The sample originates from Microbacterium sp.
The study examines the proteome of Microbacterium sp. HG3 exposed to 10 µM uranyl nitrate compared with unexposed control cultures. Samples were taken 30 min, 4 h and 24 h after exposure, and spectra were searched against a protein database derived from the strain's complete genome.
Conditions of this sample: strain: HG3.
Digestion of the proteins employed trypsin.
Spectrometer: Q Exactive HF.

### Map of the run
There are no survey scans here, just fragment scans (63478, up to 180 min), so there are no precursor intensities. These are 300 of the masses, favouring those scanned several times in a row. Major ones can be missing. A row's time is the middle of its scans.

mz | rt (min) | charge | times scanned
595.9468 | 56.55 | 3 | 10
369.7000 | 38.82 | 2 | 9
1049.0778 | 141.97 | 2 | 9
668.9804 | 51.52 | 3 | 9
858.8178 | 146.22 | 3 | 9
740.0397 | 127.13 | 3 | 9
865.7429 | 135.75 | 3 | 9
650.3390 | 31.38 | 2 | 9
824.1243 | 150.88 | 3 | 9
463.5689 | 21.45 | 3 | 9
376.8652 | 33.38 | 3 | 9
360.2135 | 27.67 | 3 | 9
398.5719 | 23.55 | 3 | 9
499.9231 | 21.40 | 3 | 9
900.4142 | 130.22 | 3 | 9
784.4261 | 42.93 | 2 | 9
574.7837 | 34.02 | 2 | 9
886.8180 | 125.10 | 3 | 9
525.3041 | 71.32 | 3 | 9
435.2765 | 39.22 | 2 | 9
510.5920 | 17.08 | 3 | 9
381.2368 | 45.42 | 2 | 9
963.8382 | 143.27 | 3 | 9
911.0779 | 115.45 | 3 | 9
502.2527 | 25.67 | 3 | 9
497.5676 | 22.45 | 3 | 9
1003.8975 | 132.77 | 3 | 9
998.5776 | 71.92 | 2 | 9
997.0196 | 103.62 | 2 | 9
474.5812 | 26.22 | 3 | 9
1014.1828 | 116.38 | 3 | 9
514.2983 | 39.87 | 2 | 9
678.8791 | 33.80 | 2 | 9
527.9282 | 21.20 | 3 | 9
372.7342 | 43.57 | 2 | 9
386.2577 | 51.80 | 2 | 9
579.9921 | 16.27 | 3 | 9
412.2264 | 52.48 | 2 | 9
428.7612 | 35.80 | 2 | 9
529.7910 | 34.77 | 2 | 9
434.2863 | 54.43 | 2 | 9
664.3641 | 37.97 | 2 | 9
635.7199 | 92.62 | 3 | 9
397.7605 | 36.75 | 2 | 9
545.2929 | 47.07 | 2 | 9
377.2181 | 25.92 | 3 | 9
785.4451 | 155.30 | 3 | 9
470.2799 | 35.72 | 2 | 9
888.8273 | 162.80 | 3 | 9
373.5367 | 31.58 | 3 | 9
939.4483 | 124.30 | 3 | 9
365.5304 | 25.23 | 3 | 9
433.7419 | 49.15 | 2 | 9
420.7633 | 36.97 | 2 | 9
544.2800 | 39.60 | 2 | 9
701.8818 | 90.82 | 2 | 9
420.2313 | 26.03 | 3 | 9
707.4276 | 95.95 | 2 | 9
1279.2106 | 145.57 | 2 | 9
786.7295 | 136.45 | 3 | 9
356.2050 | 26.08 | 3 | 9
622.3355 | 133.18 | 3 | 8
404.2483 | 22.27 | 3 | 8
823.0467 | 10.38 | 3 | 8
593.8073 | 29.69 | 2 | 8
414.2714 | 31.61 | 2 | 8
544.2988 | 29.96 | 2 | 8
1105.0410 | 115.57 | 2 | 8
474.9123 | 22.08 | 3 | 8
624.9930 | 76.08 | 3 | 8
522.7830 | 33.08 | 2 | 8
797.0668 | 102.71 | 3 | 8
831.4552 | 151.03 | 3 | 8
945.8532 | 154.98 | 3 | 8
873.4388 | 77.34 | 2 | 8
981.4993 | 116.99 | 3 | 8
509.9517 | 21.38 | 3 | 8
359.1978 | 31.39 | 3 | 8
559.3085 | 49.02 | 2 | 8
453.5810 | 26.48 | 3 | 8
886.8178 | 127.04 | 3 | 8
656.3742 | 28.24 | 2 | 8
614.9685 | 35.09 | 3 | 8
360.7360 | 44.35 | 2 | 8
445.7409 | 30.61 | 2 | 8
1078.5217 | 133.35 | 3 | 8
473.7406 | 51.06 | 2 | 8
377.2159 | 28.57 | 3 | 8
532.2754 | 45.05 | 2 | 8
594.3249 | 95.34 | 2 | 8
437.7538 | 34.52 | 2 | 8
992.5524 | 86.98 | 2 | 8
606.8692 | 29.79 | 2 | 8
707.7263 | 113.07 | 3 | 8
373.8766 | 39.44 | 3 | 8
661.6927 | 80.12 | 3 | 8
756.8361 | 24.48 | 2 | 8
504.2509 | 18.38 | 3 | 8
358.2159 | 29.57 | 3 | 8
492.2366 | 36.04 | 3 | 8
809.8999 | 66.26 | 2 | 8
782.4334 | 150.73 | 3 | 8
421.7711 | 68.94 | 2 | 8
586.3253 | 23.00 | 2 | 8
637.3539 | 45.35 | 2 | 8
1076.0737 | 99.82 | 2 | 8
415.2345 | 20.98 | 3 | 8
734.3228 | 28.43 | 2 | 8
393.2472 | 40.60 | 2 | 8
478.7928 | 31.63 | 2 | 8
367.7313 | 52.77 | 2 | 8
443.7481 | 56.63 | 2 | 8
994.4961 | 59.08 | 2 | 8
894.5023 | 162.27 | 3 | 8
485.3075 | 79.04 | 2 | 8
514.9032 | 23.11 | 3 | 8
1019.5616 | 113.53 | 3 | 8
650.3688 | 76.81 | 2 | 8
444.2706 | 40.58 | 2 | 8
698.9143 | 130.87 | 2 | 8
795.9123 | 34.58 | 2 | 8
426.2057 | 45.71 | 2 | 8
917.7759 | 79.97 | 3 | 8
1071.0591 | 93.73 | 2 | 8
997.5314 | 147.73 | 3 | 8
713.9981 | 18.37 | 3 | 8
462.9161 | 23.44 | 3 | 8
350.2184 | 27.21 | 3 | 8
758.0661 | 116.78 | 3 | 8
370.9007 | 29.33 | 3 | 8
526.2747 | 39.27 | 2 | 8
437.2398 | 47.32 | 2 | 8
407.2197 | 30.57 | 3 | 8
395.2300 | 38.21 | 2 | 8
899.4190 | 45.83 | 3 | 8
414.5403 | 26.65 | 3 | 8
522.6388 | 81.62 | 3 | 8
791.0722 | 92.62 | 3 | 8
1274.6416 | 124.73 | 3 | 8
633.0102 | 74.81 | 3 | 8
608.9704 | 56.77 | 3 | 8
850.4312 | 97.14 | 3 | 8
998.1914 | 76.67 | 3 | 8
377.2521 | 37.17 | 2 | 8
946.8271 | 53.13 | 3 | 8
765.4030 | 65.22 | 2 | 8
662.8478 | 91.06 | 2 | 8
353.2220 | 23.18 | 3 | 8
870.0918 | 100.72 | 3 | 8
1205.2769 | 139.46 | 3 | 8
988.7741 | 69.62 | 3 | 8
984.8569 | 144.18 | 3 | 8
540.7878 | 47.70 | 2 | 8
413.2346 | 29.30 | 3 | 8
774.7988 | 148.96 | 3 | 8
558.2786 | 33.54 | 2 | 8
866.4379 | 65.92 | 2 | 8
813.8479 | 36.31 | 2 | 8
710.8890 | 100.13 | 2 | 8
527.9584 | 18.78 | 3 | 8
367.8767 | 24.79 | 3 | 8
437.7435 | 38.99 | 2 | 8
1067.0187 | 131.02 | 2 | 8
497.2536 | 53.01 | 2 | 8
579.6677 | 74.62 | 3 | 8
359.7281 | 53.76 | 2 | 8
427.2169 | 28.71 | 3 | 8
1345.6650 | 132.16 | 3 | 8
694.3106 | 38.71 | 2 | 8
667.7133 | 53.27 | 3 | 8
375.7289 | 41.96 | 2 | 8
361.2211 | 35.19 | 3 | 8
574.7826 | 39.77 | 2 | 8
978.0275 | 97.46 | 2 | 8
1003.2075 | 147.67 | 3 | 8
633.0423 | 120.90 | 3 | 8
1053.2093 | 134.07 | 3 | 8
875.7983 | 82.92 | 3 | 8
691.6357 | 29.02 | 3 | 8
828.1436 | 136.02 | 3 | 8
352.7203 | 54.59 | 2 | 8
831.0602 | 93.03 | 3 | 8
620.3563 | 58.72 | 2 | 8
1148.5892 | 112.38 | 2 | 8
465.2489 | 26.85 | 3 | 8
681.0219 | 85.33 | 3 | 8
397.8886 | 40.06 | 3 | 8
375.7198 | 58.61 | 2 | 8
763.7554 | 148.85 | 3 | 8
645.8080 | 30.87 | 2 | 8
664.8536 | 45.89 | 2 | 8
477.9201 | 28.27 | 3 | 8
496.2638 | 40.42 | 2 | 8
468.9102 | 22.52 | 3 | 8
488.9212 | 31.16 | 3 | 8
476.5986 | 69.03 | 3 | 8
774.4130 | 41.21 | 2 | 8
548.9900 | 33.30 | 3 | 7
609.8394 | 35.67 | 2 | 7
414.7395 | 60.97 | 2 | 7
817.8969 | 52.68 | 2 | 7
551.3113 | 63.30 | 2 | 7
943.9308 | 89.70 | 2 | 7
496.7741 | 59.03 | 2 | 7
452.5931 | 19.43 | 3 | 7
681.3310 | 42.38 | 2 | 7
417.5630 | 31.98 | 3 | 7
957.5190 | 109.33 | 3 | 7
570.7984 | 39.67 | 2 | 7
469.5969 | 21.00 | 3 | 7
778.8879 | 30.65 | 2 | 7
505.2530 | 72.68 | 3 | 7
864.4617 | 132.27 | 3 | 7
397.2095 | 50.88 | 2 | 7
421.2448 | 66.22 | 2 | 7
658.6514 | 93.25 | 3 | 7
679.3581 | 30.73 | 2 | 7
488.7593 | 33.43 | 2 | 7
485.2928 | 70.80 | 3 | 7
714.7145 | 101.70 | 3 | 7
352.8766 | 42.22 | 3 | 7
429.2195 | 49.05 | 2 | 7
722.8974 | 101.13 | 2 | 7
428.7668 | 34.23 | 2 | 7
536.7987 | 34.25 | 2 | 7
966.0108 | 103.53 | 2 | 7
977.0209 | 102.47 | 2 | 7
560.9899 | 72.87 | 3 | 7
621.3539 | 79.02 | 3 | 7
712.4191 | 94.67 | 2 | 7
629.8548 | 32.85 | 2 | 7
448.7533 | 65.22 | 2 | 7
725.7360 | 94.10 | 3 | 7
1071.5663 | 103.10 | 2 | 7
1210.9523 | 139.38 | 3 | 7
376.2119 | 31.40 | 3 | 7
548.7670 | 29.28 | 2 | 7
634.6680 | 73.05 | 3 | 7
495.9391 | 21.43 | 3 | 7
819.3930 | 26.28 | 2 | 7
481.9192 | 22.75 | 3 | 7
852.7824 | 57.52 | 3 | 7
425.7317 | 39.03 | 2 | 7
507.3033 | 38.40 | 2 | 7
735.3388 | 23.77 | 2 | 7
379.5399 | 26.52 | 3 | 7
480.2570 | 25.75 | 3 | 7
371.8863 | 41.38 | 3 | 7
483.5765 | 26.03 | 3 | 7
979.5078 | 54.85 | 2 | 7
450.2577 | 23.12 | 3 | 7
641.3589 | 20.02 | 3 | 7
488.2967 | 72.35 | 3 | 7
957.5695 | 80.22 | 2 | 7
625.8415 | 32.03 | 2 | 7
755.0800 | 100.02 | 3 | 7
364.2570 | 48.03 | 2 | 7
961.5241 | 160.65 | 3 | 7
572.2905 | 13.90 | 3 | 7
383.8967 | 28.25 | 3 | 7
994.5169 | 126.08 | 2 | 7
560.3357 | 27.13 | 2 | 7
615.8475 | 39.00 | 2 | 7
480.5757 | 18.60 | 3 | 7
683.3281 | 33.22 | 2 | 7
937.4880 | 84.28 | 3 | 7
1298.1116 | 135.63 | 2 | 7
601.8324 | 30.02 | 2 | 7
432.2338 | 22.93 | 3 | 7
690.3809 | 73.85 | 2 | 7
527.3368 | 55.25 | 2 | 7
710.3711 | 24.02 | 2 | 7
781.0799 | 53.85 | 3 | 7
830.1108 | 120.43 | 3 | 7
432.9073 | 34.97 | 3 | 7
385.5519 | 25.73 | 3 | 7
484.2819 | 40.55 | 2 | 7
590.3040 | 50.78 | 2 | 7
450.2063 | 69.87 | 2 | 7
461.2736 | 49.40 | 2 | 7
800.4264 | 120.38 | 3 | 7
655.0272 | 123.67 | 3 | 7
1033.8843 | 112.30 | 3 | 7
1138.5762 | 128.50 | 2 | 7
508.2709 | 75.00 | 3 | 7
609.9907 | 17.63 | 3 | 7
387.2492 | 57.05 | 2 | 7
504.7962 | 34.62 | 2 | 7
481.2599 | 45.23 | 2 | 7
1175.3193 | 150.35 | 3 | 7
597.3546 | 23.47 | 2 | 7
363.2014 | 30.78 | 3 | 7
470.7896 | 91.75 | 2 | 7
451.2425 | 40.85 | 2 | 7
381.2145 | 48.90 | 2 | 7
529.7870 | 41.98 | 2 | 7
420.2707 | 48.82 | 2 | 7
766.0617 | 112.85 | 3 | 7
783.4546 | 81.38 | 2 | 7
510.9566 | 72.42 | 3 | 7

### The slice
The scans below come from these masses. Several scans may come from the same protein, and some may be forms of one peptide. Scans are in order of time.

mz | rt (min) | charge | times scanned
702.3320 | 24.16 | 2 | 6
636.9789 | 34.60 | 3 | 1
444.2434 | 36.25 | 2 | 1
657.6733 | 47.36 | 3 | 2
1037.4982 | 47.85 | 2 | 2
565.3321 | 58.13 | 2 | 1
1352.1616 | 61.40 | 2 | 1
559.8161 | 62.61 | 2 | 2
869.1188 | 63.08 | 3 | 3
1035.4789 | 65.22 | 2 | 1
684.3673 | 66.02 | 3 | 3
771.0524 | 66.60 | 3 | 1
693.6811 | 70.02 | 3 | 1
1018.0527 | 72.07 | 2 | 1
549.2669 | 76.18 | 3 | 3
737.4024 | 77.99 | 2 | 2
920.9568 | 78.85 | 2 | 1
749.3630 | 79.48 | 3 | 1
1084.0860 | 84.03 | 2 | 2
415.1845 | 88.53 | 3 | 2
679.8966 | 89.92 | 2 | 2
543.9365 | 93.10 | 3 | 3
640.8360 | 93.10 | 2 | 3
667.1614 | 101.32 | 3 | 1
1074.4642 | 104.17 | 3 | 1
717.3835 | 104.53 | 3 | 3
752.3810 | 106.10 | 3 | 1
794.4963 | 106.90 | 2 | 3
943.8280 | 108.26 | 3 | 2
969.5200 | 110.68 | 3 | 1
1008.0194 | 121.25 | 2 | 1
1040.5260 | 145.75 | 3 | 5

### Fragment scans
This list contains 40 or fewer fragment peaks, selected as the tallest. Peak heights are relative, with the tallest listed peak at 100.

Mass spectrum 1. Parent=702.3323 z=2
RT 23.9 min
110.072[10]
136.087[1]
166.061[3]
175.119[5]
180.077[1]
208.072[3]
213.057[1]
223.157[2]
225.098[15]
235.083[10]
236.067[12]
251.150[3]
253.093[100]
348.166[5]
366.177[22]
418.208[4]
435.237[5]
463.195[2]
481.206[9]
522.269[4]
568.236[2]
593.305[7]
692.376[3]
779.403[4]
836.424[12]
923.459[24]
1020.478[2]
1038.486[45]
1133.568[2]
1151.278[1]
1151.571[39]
Leading candidate: DHLDSGSVASPYR
Est. probability: 99%
Source protein: a variant or close relative of Urocanate hydratase (hutU, A0A2T7W1M6, Microbacterium testaceum)
Explained peaks:
mz,ion
175.12,y1
435.24,y3
522.27,y4
593.31,y5
692.38,y6
779.40,y7
836.42,y8
923.46,y9
1038.49,y10
1151.57,y11
253.09,b2
366.18,b3
481.21,b4
568.24,b5
418.21,y3-NH3
1020.48,y10-H2O
1133.57,y11-H2O
235.08,b2-H2O
348.17,b3-H2O
463.20,b4-H2O
225.10,a2
223.16,internal HL-CO
251.15,internal HL
110.07,imm. H

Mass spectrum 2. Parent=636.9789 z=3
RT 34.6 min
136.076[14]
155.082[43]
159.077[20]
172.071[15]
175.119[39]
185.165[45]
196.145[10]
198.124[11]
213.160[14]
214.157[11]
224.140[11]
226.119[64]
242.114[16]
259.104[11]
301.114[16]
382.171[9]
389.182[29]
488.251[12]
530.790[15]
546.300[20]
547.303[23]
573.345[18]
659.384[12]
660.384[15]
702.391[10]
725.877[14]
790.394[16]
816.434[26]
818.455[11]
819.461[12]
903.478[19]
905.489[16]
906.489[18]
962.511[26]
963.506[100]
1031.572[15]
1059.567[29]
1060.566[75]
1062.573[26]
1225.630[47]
Leading candidate: ASNGEPQYVFNEAAQKR
Est. probability: 99%
Explained peaks:
mz,ion
175.12,y1
573.35,y5
702.39,y6
816.43,y7
963.51,y8
1062.57,y9
1225.63,y10
725.88,y12 2+
790.39,y13 2+
159.08,b2
259.10,internal SNG
301.11,internal NGE
389.18,internal PQY
488.25,internal PQYV
136.08,imm. Y

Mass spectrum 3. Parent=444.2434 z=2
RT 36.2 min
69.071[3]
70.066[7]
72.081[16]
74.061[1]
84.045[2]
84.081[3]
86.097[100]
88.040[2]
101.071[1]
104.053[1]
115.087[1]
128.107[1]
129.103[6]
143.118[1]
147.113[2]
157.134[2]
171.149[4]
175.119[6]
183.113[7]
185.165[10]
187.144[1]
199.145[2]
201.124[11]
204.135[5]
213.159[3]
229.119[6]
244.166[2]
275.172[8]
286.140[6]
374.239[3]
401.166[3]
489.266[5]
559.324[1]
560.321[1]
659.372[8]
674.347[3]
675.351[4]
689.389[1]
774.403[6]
Leading candidate: IDGIDVAGK
Est. probability: 99%
Source protein: Penicillin-binding transpeptidase domain-containing protein (PWF71_00160, A0AAJ6ANG7, Microbacterium maritypicum)
Explained peaks:
mz,ion
147.11,y1
204.14,y2
275.17,y3
374.24,y4
489.27,y5
659.37,y7
774.40,y8
229.12,b2
286.14,b3
129.10,y1-H2O
201.12,a2
401.17,internal DGID
72.08,imm. V
84.08,imm. K-NH3
86.10,imm. L/I
88.04,imm. D

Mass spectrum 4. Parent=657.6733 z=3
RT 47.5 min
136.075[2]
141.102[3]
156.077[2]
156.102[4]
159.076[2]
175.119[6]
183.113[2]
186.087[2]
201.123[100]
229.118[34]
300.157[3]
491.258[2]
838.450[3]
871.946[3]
Leading candidate: DIANSAEYLRPHLGASTR
Est. probability: 90%
Explained peaks:
mz,ion
175.12,y1
491.26,y5
838.45,y8
871.95,y16 2+
229.12,b2
300.16,b3
201.12,a2
159.08,internal SA
186.09,internal AN
136.08,imm. Y

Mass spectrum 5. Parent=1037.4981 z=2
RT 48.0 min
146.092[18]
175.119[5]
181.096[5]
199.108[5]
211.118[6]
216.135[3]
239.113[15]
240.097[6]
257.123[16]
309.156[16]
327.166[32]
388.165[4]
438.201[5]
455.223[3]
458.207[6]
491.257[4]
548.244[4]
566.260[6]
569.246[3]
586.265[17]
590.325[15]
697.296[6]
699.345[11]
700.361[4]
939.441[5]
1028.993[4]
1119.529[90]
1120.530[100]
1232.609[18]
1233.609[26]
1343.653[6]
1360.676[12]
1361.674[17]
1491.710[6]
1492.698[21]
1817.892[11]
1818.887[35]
Leading candidate: QQPTQMQLPSTEDVNTTR
Est. probability: 99%
Explained peaks:
mz,ion
175.12,y1
491.26,y4
590.33,y5
1119.53,y10
1232.61,y11
1360.68,y12
1491.71,y13
1817.89,y16
257.12,b2
455.22,b4
1343.65,y12-NH3
239.11,b2-H2O
240.10,b2-NH3
438.20,b4-NH3
566.26,b5-NH3
697.30,b6-NH3
1028.99,precursor-NH3 2+
181.10,internal PT-H2O
199.11,internal PT
309.16,internal QPT-H2O
327.17,internal QPT
388.17,internal QMQ
458.21,internal PTQM
586.27,internal PTQMQ
699.35,internal PTQMQL
1120.53,y10 iso1
1233.61,y11 iso1
1361.67,y12 iso1

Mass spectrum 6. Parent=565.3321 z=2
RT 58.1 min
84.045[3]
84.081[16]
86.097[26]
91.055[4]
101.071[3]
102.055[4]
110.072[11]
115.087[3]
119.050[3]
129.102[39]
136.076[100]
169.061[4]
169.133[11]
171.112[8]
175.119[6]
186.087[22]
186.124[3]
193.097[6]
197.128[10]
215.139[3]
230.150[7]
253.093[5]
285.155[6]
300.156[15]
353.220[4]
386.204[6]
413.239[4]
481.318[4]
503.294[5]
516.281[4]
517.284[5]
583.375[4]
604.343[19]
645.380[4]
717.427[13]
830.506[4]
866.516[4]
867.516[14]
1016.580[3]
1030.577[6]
Leading candidate: LGELLTASVAR
Est. probability: 99%
Explained peaks:
mz,ion
175.12,y1
503.29,y5
604.34,y6
717.43,y7
830.51,y8
1016.58,y10
171.11,b2
300.16,b3
413.24,b4
84.05,imm. E-H2O
86.10,imm. L/I
102.06,imm. E

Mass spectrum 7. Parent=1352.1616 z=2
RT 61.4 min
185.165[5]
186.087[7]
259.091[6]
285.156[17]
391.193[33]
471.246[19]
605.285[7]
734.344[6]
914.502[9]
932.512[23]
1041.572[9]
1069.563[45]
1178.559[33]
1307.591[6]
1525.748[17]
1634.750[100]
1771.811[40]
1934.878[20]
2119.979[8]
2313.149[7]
Leading candidate: VIEEIGKYHPTEEPSFIEVDSER
Est. probability: 90%
Source protein: Small ribosomal subunit protein bS16 (rpsP, A0A147EV91, Microbacterium testaceum)
Explained peaks:
mz,ion
391.19,y3
605.29,y5
734.34,y6
1178.56,y10
1307.59,y11
1634.75,y14
1771.81,y15
1934.88,y16
2119.98,y18
471.25,b4
932.51,b8
1069.56,b9
1525.75,b13
2313.15,b20
914.50,b8-H2O
185.17,a2
1041.57,a9
259.09,internal EE

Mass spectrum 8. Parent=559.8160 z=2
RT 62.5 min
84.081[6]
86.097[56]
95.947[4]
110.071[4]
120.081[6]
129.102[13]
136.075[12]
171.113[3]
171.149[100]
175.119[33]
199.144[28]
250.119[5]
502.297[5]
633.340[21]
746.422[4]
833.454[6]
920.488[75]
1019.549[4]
Leading candidate: VVSSLMVLDR
Est. probability: 99%
Source protein: Peptidase S11 D-alanyl-D-alanine carboxypeptidase A N-terminal domain-containing protein (MLI01_23380, A0A4Y4BC15, Microbacterium maritypicum)
Explained peaks:
mz,ion
175.12,y1
502.30,y4
633.34,y5
746.42,y6
833.45,y7
920.49,y8
1019.55,y9
199.14,b2
171.15,a2
86.10,imm. L/I

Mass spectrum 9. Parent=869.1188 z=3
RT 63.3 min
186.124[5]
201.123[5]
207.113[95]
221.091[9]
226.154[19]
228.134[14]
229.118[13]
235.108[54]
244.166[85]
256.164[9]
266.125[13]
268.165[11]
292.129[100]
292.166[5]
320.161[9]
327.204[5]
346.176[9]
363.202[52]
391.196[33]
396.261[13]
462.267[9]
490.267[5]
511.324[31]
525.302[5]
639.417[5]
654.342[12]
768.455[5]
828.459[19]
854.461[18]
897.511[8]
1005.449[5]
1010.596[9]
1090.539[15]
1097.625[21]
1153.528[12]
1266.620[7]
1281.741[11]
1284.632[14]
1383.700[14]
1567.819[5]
Leading candidate: AYGVVEFDEEGKAISLEEKPAVPK
Est. probability: 99%
Explained peaks:
mz,ion
244.17,y2
511.32,y5
256.16,y5 2+
639.42,y6
768.46,y7
897.51,y8
1010.60,y9
1097.63,y10
1281.74,y12
235.11,b2
292.13,b3
391.20,b4
490.27,b5
226.15,y2-H2O
396.26,y4-H2O
854.46,y16-NH3 2+
207.11,a2
363.20,a4
462.27,a5
186.12,internal GK
201.12,internal IS
221.09,internal YG
229.12,internal VE
268.17,internal PAV
320.16,internal YGV

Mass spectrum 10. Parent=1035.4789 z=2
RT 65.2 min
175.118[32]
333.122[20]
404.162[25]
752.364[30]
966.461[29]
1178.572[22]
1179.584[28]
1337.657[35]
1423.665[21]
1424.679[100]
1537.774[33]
Leading candidate: AM(ox)NAELSGTGSN(deam)AFLGEVER
Est. probability: 70%
Source protein: Penicillin-binding transpeptidase domain-containing protein (PWF71_00160, A0AAJ6ANG7, Microbacterium maritypicum), if the peptide is right
Explained peaks:
mz,ion
175.12,y1
1179.58,y11
1337.66,y13
1424.68,y14
1537.77,y15
333.12,b3
404.16,b4

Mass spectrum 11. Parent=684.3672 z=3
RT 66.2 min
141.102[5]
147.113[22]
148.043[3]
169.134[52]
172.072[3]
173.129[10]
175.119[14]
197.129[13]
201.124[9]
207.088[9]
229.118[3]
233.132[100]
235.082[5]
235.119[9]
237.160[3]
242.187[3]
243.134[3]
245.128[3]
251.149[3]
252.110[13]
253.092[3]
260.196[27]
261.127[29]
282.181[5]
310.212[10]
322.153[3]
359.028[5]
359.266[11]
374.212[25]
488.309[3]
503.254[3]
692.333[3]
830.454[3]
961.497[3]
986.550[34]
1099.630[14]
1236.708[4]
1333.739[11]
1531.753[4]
Leading candidate: M(ox)LLEQSPHLGVENVEVLK
Est. probability: 99%
Explained peaks:
mz,ion
147.11,y1
260.20,y2
359.27,y3
488.31,y4
830.45,y7
986.55,y9
1099.63,y10
1236.71,y11
1333.74,y12
261.13,b2
374.21,b3
503.25,b4
242.19,y2-H2O
197.13,b2-CH4SO
310.21,b3-CH4SO
233.13,a2
201.12,internal VE-CO
229.12,internal VE
235.12,internal PH
243.13,internal LE
251.15,internal HL
322.15,internal SPH

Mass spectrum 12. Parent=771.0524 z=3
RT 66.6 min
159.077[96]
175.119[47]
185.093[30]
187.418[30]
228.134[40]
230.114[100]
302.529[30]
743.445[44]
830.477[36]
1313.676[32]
Leading candidate: TGAAPERM(ox)FEATTTSGLVDALR with an M+1 precursor
Est. probability: 60%
Explained peaks:
mz,ion
175.12,y1
743.45,y7
830.48,y8
159.08,b2
230.11,b3

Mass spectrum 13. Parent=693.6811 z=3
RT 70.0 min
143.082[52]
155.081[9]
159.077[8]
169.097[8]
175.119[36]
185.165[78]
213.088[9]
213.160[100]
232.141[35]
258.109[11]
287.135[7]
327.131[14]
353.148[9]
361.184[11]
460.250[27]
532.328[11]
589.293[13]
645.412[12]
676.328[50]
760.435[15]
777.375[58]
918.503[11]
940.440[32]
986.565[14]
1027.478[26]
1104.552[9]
Leading candidate: LVLPDGTVQESYTSEVEGR
Est. probability: 99%
Explained peaks:
mz,ion
175.12,y1
232.14,y2
361.18,y3
460.25,y4
589.29,y5
676.33,y6
777.38,y7
940.44,y8
1027.48,y9
213.16,b2
185.17,a2
159.08,internal GT
213.09,internal PD
258.11,internal QE

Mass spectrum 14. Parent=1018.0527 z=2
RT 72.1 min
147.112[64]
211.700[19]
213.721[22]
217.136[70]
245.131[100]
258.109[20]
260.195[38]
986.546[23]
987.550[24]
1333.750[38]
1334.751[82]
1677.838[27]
Against scan 11, the neutral mass is about 15.99 Da lighter. Recurring here: that scan's y1, y2, y9 and y12. Moved by the same mass: scan 11's b2 to 245.13.
Leading candidate: MLLEQSPHLGVENVEVLK
Est. probability: 90%
Explained peaks:
mz,ion
147.11,y1
260.20,y2
986.55,y9
1333.75,y12
245.13,b2
217.14,a2
258.11,internal EQ
987.55,y9 iso1

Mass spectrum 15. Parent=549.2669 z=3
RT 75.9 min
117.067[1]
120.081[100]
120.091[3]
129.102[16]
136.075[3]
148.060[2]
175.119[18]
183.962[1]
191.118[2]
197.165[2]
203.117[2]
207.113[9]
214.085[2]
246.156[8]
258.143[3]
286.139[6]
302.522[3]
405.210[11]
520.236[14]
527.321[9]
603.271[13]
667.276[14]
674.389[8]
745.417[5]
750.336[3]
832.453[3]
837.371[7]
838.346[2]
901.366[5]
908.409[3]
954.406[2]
Leading candidate: KIGDLFASFM(ox)DTER
Est. probability: 99%
Explained peaks:
mz,ion
175.12,y1
405.21,y3
520.24,y4
667.28,y5
901.37,y7
527.32,b5
674.39,b6
745.42,b7
832.45,b8
603.27,y5-CH4SO
837.37,y7-CH4SO
908.41,y8-CH4SO
954.41,y8-H2O
750.34,y13-H2O 2+
286.14,internal IGD
120.08,imm. F

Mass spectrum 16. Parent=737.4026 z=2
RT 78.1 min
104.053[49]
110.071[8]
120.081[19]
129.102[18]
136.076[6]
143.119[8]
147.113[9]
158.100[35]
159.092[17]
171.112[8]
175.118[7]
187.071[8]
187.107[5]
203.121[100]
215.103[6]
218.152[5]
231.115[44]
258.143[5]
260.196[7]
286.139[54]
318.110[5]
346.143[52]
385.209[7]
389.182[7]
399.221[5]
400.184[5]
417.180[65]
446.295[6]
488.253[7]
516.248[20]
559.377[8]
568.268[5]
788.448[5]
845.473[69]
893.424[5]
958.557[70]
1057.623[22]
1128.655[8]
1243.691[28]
Leading candidate: MVDAVIGNDLSVIK
Est. probability: 99%
Source protein: Penicillin-binding transpeptidase domain-containing protein (PWF71_00160, A0AAJ6ANG7, Microbacterium maritypicum)
Explained peaks:
mz,ion
147.11,y1
260.20,y2
446.30,y4
559.38,y5
788.45,y7
845.47,y8
958.56,y9
1057.62,y10
1128.66,y11
1243.69,y12
231.12,b2
346.14,b3
417.18,b4
516.25,b5
129.10,y1-H2O
203.12,a2
389.18,a4
488.25,a5
143.12,internal AV-CO
171.11,internal AV
187.07,internal DA
187.11,internal SV
215.10,internal VD
286.14,internal VDA
385.21,internal VDAV
399.22,internal DAVI
400.18,internal IGND
104.05,imm. M

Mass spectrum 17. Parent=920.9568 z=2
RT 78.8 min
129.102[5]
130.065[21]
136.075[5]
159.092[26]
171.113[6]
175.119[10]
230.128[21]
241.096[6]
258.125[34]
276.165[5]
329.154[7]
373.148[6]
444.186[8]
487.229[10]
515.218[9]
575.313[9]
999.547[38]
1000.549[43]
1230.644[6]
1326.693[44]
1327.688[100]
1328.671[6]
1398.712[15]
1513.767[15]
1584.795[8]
Leading candidate: WAADAPTEPIVDLGETR
Est. probability: 90%
Source protein: DNA photolyase family protein (NMQ05_08610, A0ACD4BB21, Microbacterium maritypicum)
Explained peaks:
mz,ion
175.12,y1
276.17,y2
575.31,y5
999.55,y9
1326.69,y12
258.13,b2
444.19,b4
515.22,b5
230.13,a2
487.23,a5
171.11,internal LG
159.09,imm. W
1000.55,y9 iso1

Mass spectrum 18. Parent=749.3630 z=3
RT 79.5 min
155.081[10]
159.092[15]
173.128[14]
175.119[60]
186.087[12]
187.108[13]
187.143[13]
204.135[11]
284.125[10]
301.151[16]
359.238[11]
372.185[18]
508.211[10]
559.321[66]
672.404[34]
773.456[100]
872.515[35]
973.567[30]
Leading candidate: VSNAWGGTC(cam)GPGETVTIAEAIR
Est. probability: 45%
Alternatives: VSNAWGSAC(cam)GPGETVTIAEAIR (prob. 45%)
The fragments do not clearly separate these candidates.
Source protein: Penicillin-binding transpeptidase domain-containing protein (PWF71_00160, A0AAJ6ANG7, Microbacterium maritypicum), if the peptide is right
Explained peaks, assuming the first:
mz,ion
175.12,y1
359.24,y3
559.32,y5
672.40,y6
773.46,y7
872.52,y8
973.57,y9
187.11,b2
301.15,b3
372.19,b4
284.13,b3-NH3
155.08,internal GP
186.09,internal NA
159.09,imm. W

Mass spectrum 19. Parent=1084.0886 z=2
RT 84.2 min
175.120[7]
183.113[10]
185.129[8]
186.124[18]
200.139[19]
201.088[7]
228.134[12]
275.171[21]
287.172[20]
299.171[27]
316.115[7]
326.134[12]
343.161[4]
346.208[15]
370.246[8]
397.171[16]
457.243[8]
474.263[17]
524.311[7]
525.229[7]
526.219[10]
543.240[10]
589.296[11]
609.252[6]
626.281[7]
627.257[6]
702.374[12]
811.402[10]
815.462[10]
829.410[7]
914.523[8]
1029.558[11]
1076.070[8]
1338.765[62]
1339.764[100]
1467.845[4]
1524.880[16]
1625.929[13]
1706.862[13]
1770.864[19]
Leading candidate: QVDAETGKPLVDVILDQAGAK
Est. probability: 99%
Explained peaks:
mz,ion
275.17,y3
346.21,y4
474.26,y5
589.30,y6
702.37,y7
815.46,y8
914.52,y9
1029.56,y10
1338.77,y13
228.13,b2
343.16,b3
543.24,b5
829.41,b8
457.24,y5-NH3
326.13,b3-NH3
397.17,b4-NH3
525.23,b5-H2O
526.22,b5-NH3
626.28,b6-H2O
627.26,b6-NH3
811.40,b8-H2O
200.14,a2
186.12,internal GK
201.09,internal AE
287.17,internal TGK
316.12,internal DAE
524.31,internal PLVDV
1339.76,y13 iso1

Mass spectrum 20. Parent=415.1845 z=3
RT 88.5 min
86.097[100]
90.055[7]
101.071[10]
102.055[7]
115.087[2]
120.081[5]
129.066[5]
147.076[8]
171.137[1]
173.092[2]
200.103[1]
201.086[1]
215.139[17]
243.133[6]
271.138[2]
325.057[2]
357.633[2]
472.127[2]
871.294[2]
Leading candidate: no reliable match

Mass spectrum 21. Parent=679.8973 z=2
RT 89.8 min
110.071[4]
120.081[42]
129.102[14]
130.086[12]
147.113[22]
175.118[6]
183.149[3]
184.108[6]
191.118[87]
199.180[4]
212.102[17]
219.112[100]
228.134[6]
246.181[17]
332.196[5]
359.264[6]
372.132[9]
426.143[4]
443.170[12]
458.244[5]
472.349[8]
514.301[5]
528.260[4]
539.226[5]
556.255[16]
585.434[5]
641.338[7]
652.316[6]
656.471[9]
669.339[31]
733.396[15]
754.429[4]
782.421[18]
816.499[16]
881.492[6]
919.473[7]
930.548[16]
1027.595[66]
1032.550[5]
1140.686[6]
Leading candidate: AFLPNC(cam)ALLIVK
Est. probability: 99%
Explained peaks:
mz,ion
147.11,y1
246.18,y2
359.26,y3
472.35,y4
585.43,y5
656.47,y6
816.50,y7
930.55,y8
1027.60,y9
514.30,y9 2+
1140.69,y10
219.11,b2
332.20,b3
129.10,y1-H2O
130.09,y1-NH3
191.12,a2
184.11,internal PN-CO
212.10,internal PN
372.13,internal PNC(cam)
443.17,internal PNC(cam)A
458.24,internal C(cam)ALL
556.26,internal PNC(cam)AL
669.34,internal PNC(cam)ALL
120.08,imm. F

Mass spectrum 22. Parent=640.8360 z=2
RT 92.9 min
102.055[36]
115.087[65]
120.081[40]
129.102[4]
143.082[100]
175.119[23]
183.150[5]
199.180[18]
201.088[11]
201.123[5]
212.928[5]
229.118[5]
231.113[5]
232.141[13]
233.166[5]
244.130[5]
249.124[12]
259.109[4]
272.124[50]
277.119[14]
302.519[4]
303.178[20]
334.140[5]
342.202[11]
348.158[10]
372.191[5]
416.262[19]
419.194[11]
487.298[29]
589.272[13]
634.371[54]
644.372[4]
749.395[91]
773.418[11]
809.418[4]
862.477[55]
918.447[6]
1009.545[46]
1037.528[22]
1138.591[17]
Leading candidate: AAEFLDFALAGR
Est. probability: 99%
Explained peaks:
mz,ion
175.12,y1
232.14,y2
303.18,y3
416.26,y4
487.30,y5
634.37,y6
749.40,y7
862.48,y8
1009.55,y9
1138.59,y10
143.08,b2
272.12,b3
419.19,b4
115.09,a2
244.13,a3
201.09,internal AE
201.12,internal LD-CO
229.12,internal LD
249.12,internal EF-CO
259.11,internal EF-H2O
277.12,internal EF
334.14,internal DFA
348.16,internal AEF
102.06,imm. E
120.08,imm. F

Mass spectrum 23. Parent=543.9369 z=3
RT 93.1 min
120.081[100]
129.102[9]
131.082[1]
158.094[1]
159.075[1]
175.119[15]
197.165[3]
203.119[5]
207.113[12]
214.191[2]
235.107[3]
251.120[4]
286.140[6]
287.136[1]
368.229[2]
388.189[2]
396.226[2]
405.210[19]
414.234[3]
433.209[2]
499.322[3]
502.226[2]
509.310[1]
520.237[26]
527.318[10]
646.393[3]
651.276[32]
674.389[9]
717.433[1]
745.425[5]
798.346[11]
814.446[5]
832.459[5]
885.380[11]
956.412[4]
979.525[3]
Relative to scan 15, the neutral mass is about 15.99 Da lighter. The peaks in common include scan 15's b5, b6, b7, b8, y1, y3 and y4. Moved by the same mass: that scan's y5 to 651.28, y7 to 885.38.
Leading candidate: KIGDLFASFMDTER
Est. probability: 99%
Explained peaks:
mz,ion
175.12,y1
405.21,y3
520.24,y4
651.28,y5
798.35,y6
885.38,y7
956.41,y8
414.23,b4
527.32,b5
674.39,b6
745.43,b7
832.46,b8
979.53,b9
158.09,y1-NH3
287.14,y2-NH3
502.23,y4-H2O
396.23,b4-H2O
509.31,b5-H2O
814.45,b8-H2O
214.19,a2
499.32,a5
646.39,a6
717.43,a7
131.08,internal AS-CO
159.08,internal AS
207.11,internal SF-CO
235.11,internal SF
286.14,internal IGD
433.21,internal GDLF
120.08,imm. F

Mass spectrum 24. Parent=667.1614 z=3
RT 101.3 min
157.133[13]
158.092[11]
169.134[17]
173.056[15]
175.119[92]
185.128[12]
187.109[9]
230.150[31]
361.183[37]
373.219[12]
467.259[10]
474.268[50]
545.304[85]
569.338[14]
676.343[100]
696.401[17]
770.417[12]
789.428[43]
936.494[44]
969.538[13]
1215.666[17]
Leading candidate: no confident match

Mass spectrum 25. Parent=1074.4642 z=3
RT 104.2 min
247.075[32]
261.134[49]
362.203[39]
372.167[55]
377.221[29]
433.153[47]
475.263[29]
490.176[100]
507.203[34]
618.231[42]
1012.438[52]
Leading candidate: MDWGQPLFGYDFGDPDSRNDDDSAAAMVK with an M+1 precursor
Est. probability: 55%
Explained peaks:
mz,ion
377.22,y3
247.08,b2
433.15,b3
490.18,b4
618.23,b5
372.17,internal WGQ

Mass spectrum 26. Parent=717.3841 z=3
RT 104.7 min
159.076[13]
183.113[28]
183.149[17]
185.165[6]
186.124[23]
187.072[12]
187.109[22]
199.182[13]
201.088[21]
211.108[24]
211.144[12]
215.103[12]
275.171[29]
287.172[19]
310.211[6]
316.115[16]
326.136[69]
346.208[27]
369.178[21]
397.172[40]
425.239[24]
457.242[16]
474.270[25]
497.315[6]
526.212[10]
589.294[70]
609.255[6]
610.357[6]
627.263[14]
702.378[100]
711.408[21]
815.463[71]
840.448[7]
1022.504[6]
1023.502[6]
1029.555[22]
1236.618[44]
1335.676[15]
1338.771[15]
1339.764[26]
Relative to scan 19, the neutral mass is about 17.03 Da lighter. Shared peaks include scan 19's y3, y4, y5, y6, y7, y8, y10 and y13. Shifted by that mass: scan 19's b2 to 211.11, b3 to 326.14, b5 to 526.21.
Leading candidate: (pyro)-QVDAETGKPLVDVILDQAGAK
Est. probability: 99%
Explained peaks:
mz,ion
275.17,y3
346.21,y4
474.27,y5
589.29,y6
702.38,y7
815.46,y8
1029.56,y10
1338.77,y13
211.11,b2
326.14,b3
397.17,b4
526.21,b5
627.26,b6
1022.50,b10
1236.62,b12
1335.68,b13
457.24,y5-NH3
609.26,b6-H2O
183.11,a2
369.18,a4
159.08,internal TG
183.15,internal PL-CO
186.12,internal GK
187.07,internal DA
187.11,internal VD-CO
201.09,internal AE
211.14,internal PL
215.10,internal VD
287.17,internal TGK
310.21,internal PLV
316.12,internal DAE
425.24,internal PLVD
1023.50,b10 iso1

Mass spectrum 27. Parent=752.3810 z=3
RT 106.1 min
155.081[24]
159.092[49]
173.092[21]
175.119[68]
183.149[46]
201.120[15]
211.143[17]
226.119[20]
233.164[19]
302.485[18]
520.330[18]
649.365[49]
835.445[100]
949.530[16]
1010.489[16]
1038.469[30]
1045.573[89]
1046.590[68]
Leading candidate: ATPGADEREPWPLWEVFVR
Est. probability: 90%
Source protein: 1,2-phenylacetyl-CoA epoxidase subunit B (paaB, A0ACD4B9L8, Microbacterium maritypicum)
Explained peaks:
mz,ion
175.12,y1
649.37,y5
835.45,y6
1045.57,y8
173.09,b2
155.08,b2-H2O
183.15,internal PL-CO
211.14,internal PL
226.12,internal PGA
159.09,imm. W

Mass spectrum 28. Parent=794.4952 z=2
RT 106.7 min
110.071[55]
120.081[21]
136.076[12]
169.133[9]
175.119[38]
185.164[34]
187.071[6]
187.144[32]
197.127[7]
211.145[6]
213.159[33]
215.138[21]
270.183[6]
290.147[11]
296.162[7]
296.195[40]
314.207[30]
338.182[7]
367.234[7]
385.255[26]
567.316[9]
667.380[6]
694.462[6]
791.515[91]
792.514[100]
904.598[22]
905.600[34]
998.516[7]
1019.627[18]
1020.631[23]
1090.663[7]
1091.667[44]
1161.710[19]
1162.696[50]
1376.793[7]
Leading candidate: VLTIAADLPPLVPLR
Est. probability: 99%
Explained peaks:
mz,ion
175.12,y1
385.26,y3
694.46,y6
791.52,y7
904.60,y8
1019.63,y9
1090.66,y10
1161.71,y11
213.16,b2
314.21,b3
296.20,b3-H2O
185.16,a2
169.13,internal VP-CO
187.07,internal AD
187.14,internal LT-CO
197.13,internal VP
211.15,internal LP
215.14,internal LT
1020.63,y9 iso1

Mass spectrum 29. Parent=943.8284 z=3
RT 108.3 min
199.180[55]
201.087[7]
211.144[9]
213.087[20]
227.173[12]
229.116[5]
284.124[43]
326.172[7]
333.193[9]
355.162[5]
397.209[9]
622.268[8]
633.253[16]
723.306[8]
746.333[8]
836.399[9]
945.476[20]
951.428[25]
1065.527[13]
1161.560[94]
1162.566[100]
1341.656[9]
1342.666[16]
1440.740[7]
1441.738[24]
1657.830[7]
Leading candidate: none found

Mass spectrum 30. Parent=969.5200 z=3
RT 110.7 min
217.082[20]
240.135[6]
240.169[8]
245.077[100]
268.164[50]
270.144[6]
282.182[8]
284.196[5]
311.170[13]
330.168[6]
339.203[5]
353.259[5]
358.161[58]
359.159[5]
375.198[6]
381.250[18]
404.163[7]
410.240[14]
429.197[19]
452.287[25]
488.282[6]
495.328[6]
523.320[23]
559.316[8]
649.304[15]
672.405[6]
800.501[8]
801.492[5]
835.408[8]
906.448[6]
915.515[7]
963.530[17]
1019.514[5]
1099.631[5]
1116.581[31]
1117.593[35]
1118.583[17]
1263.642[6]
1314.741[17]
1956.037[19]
Leading candidate: DELAPAVLAAPSENTLNTALDKLALAER
Est. probability: 90%
Explained peaks:
mz,ion
375.20,y3
488.28,y4
559.32,y5
672.41,y6
800.50,y7
915.52,y8
1099.63,y10
1314.74,y12
1956.04,y18
245.08,b2
358.16,b3
429.20,b4
1117.59,b12-H2O
217.08,a2
330.17,a3
240.14,internal APA
268.16,internal PAV
282.18,internal LAP
284.20,internal AVL
339.20,internal APAV
381.25,internal PAVL
452.29,internal PAVLA
523.32,internal PAVLAA

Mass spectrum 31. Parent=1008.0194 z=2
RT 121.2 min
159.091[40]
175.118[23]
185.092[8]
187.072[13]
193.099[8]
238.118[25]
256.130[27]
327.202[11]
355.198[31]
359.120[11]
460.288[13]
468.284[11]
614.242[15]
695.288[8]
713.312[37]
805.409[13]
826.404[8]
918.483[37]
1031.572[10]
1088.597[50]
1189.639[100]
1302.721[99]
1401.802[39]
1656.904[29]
Leading candidate: DAGDPSAVITGILTEDATLR
Est. probability: 99%
Explained peaks:
mz,ion
175.12,y1
460.29,y4
805.41,y7
918.48,y8
1031.57,y9
1088.60,y10
1189.64,y11
1302.72,y12
1401.80,y13
1656.90,y16
187.07,b2
359.12,b4
614.24,b7
713.31,b8
826.40,b9
695.29,b8-H2O
185.09,internal PS
238.12,internal PSA-H2O
256.13,internal PSA
355.20,internal PSAV
468.28,internal PSAVI

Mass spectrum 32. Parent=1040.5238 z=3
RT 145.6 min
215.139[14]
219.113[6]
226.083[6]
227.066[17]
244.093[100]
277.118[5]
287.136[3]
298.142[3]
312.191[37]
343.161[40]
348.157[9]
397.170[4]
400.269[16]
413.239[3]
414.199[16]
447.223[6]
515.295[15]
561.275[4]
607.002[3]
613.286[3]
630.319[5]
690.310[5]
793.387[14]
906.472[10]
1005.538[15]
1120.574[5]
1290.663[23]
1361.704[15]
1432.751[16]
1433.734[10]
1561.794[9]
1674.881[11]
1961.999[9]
Leading candidate: DQVAFEVAEGISAQLEAAGLDVLYDDRPK
Est. probability: 50%
Alternatives: DQVAFEVAEGLSAQLEAAGLDVLYDDRPK (prob. 50%)
Mass alone cannot separate the I and L versions.
Explained peaks, assuming the first:
mz,ion
400.27,y3
515.30,y4
630.32,y5
793.39,y6
906.47,y7
1005.54,y8
1120.57,y9
1290.66,y11
1361.70,y12
1432.75,y13
1561.79,y14
1674.88,y15
244.09,b2
343.16,b3
414.20,b4
561.28,b5
690.31,b6
613.29,y5-NH3
226.08,b2-H2O
227.07,b2-NH3
397.17,b4-NH3
219.11,internal AF
277.12,internal FE
287.14,internal SAQ
348.16,internal AFE
447.22,internal VAFE

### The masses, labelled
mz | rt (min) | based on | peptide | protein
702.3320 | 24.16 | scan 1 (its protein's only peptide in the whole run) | DHLDSGSVASPYR | a variant or close relative of hutU (rests on one peptide)
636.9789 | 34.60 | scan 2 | ASNGEPQYVFNEAAQKR | -
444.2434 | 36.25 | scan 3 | IDGIDVAGK | Penicillin-binding transpeptidase domain-containing protein (A0AAJ6ANG7)
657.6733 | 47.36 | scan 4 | DIANSAEYLRPHLGASTR | -
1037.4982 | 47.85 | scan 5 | QQPTQMQLPSTEDVNTTR | -
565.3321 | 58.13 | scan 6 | LGELLTASVAR | -
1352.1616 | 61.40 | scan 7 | VIEEIGKYHPTEEPSFIEVDSER | rpsP
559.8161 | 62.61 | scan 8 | VVSSLMVLDR | Peptidase S11 D-alanyl-D-alanine carboxypeptidase A N-terminal domain-containing protein (A0A4Y4BC15)
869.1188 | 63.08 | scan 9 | AYGVVEFDEEGKAISLEEKPAVPK | -
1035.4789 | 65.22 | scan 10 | AM(ox)NAELSGTGSN(deam)AFLGEVER (uncertain) | Penicillin-binding transpeptidase domain-containing protein (A0AAJ6ANG7), if the peptide is right
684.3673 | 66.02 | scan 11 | M(ox)LLEQSPHLGVENVEVLK | -
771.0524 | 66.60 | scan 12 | TGAAPERM(ox)FEATTTSGLVDALR with an M+1 precursor (uncertain) | -
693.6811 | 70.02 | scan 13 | LVLPDGTVQESYTSEVEGR | -
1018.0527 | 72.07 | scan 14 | MLLEQSPHLGVENVEVLK | -
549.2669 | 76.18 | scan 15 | KIGDLFASFM(ox)DTER | -
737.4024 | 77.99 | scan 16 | MVDAVIGNDLSVIK | Penicillin-binding transpeptidase domain-containing protein (A0AAJ6ANG7)
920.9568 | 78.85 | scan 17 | WAADAPTEPIVDLGETR | DNA photolyase family protein (A0ACD4BB21)
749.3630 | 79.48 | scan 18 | VSNAWGGTC(cam)GPGETVTIAEAIR (only a guess) | Penicillin-binding transpeptidase domain-containing protein (A0AAJ6ANG7), if the peptide is right
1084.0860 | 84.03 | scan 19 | QVDAETGKPLVDVILDQAGAK | -
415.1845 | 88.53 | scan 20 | unassigned | -
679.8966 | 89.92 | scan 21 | AFLPNC(cam)ALLIVK | -
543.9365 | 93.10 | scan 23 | KIGDLFASFMDTER | -
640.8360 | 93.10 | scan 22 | AAEFLDFALAGR | -
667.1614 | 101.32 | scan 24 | unassigned | -
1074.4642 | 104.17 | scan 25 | MDWGQPLFGYDFGDPDSRNDDDSAAAMVK with an M+1 precursor (uncertain) | -
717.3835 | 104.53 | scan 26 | (pyro)-QVDAETGKPLVDVILDQAGAK | -
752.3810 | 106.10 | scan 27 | ATPGADEREPWPLWEVFVR | paaB
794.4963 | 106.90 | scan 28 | VLTIAADLPPLVPLR | -
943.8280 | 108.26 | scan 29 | unassigned | -
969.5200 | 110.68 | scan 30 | DELAPAVLAAPSENTLNTALDKLALAER | -
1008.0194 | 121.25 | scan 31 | DAGDPSAVITGILTEDATLR | -
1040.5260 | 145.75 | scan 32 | DQVAFEVAEGISAQLEAAGLDVLYDDRPK (I or L uncertain) | -

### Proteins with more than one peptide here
- Scans 3 and 16: 2 peptides of Penicillin-binding transpeptidase domain-containing protein (PWF71_00160, A0AAJ6ANG7, Microbacterium maritypicum). These scans cover residues 364-377 and 414-422 of its 484 residues. Scans 10 and 18 may belong here too.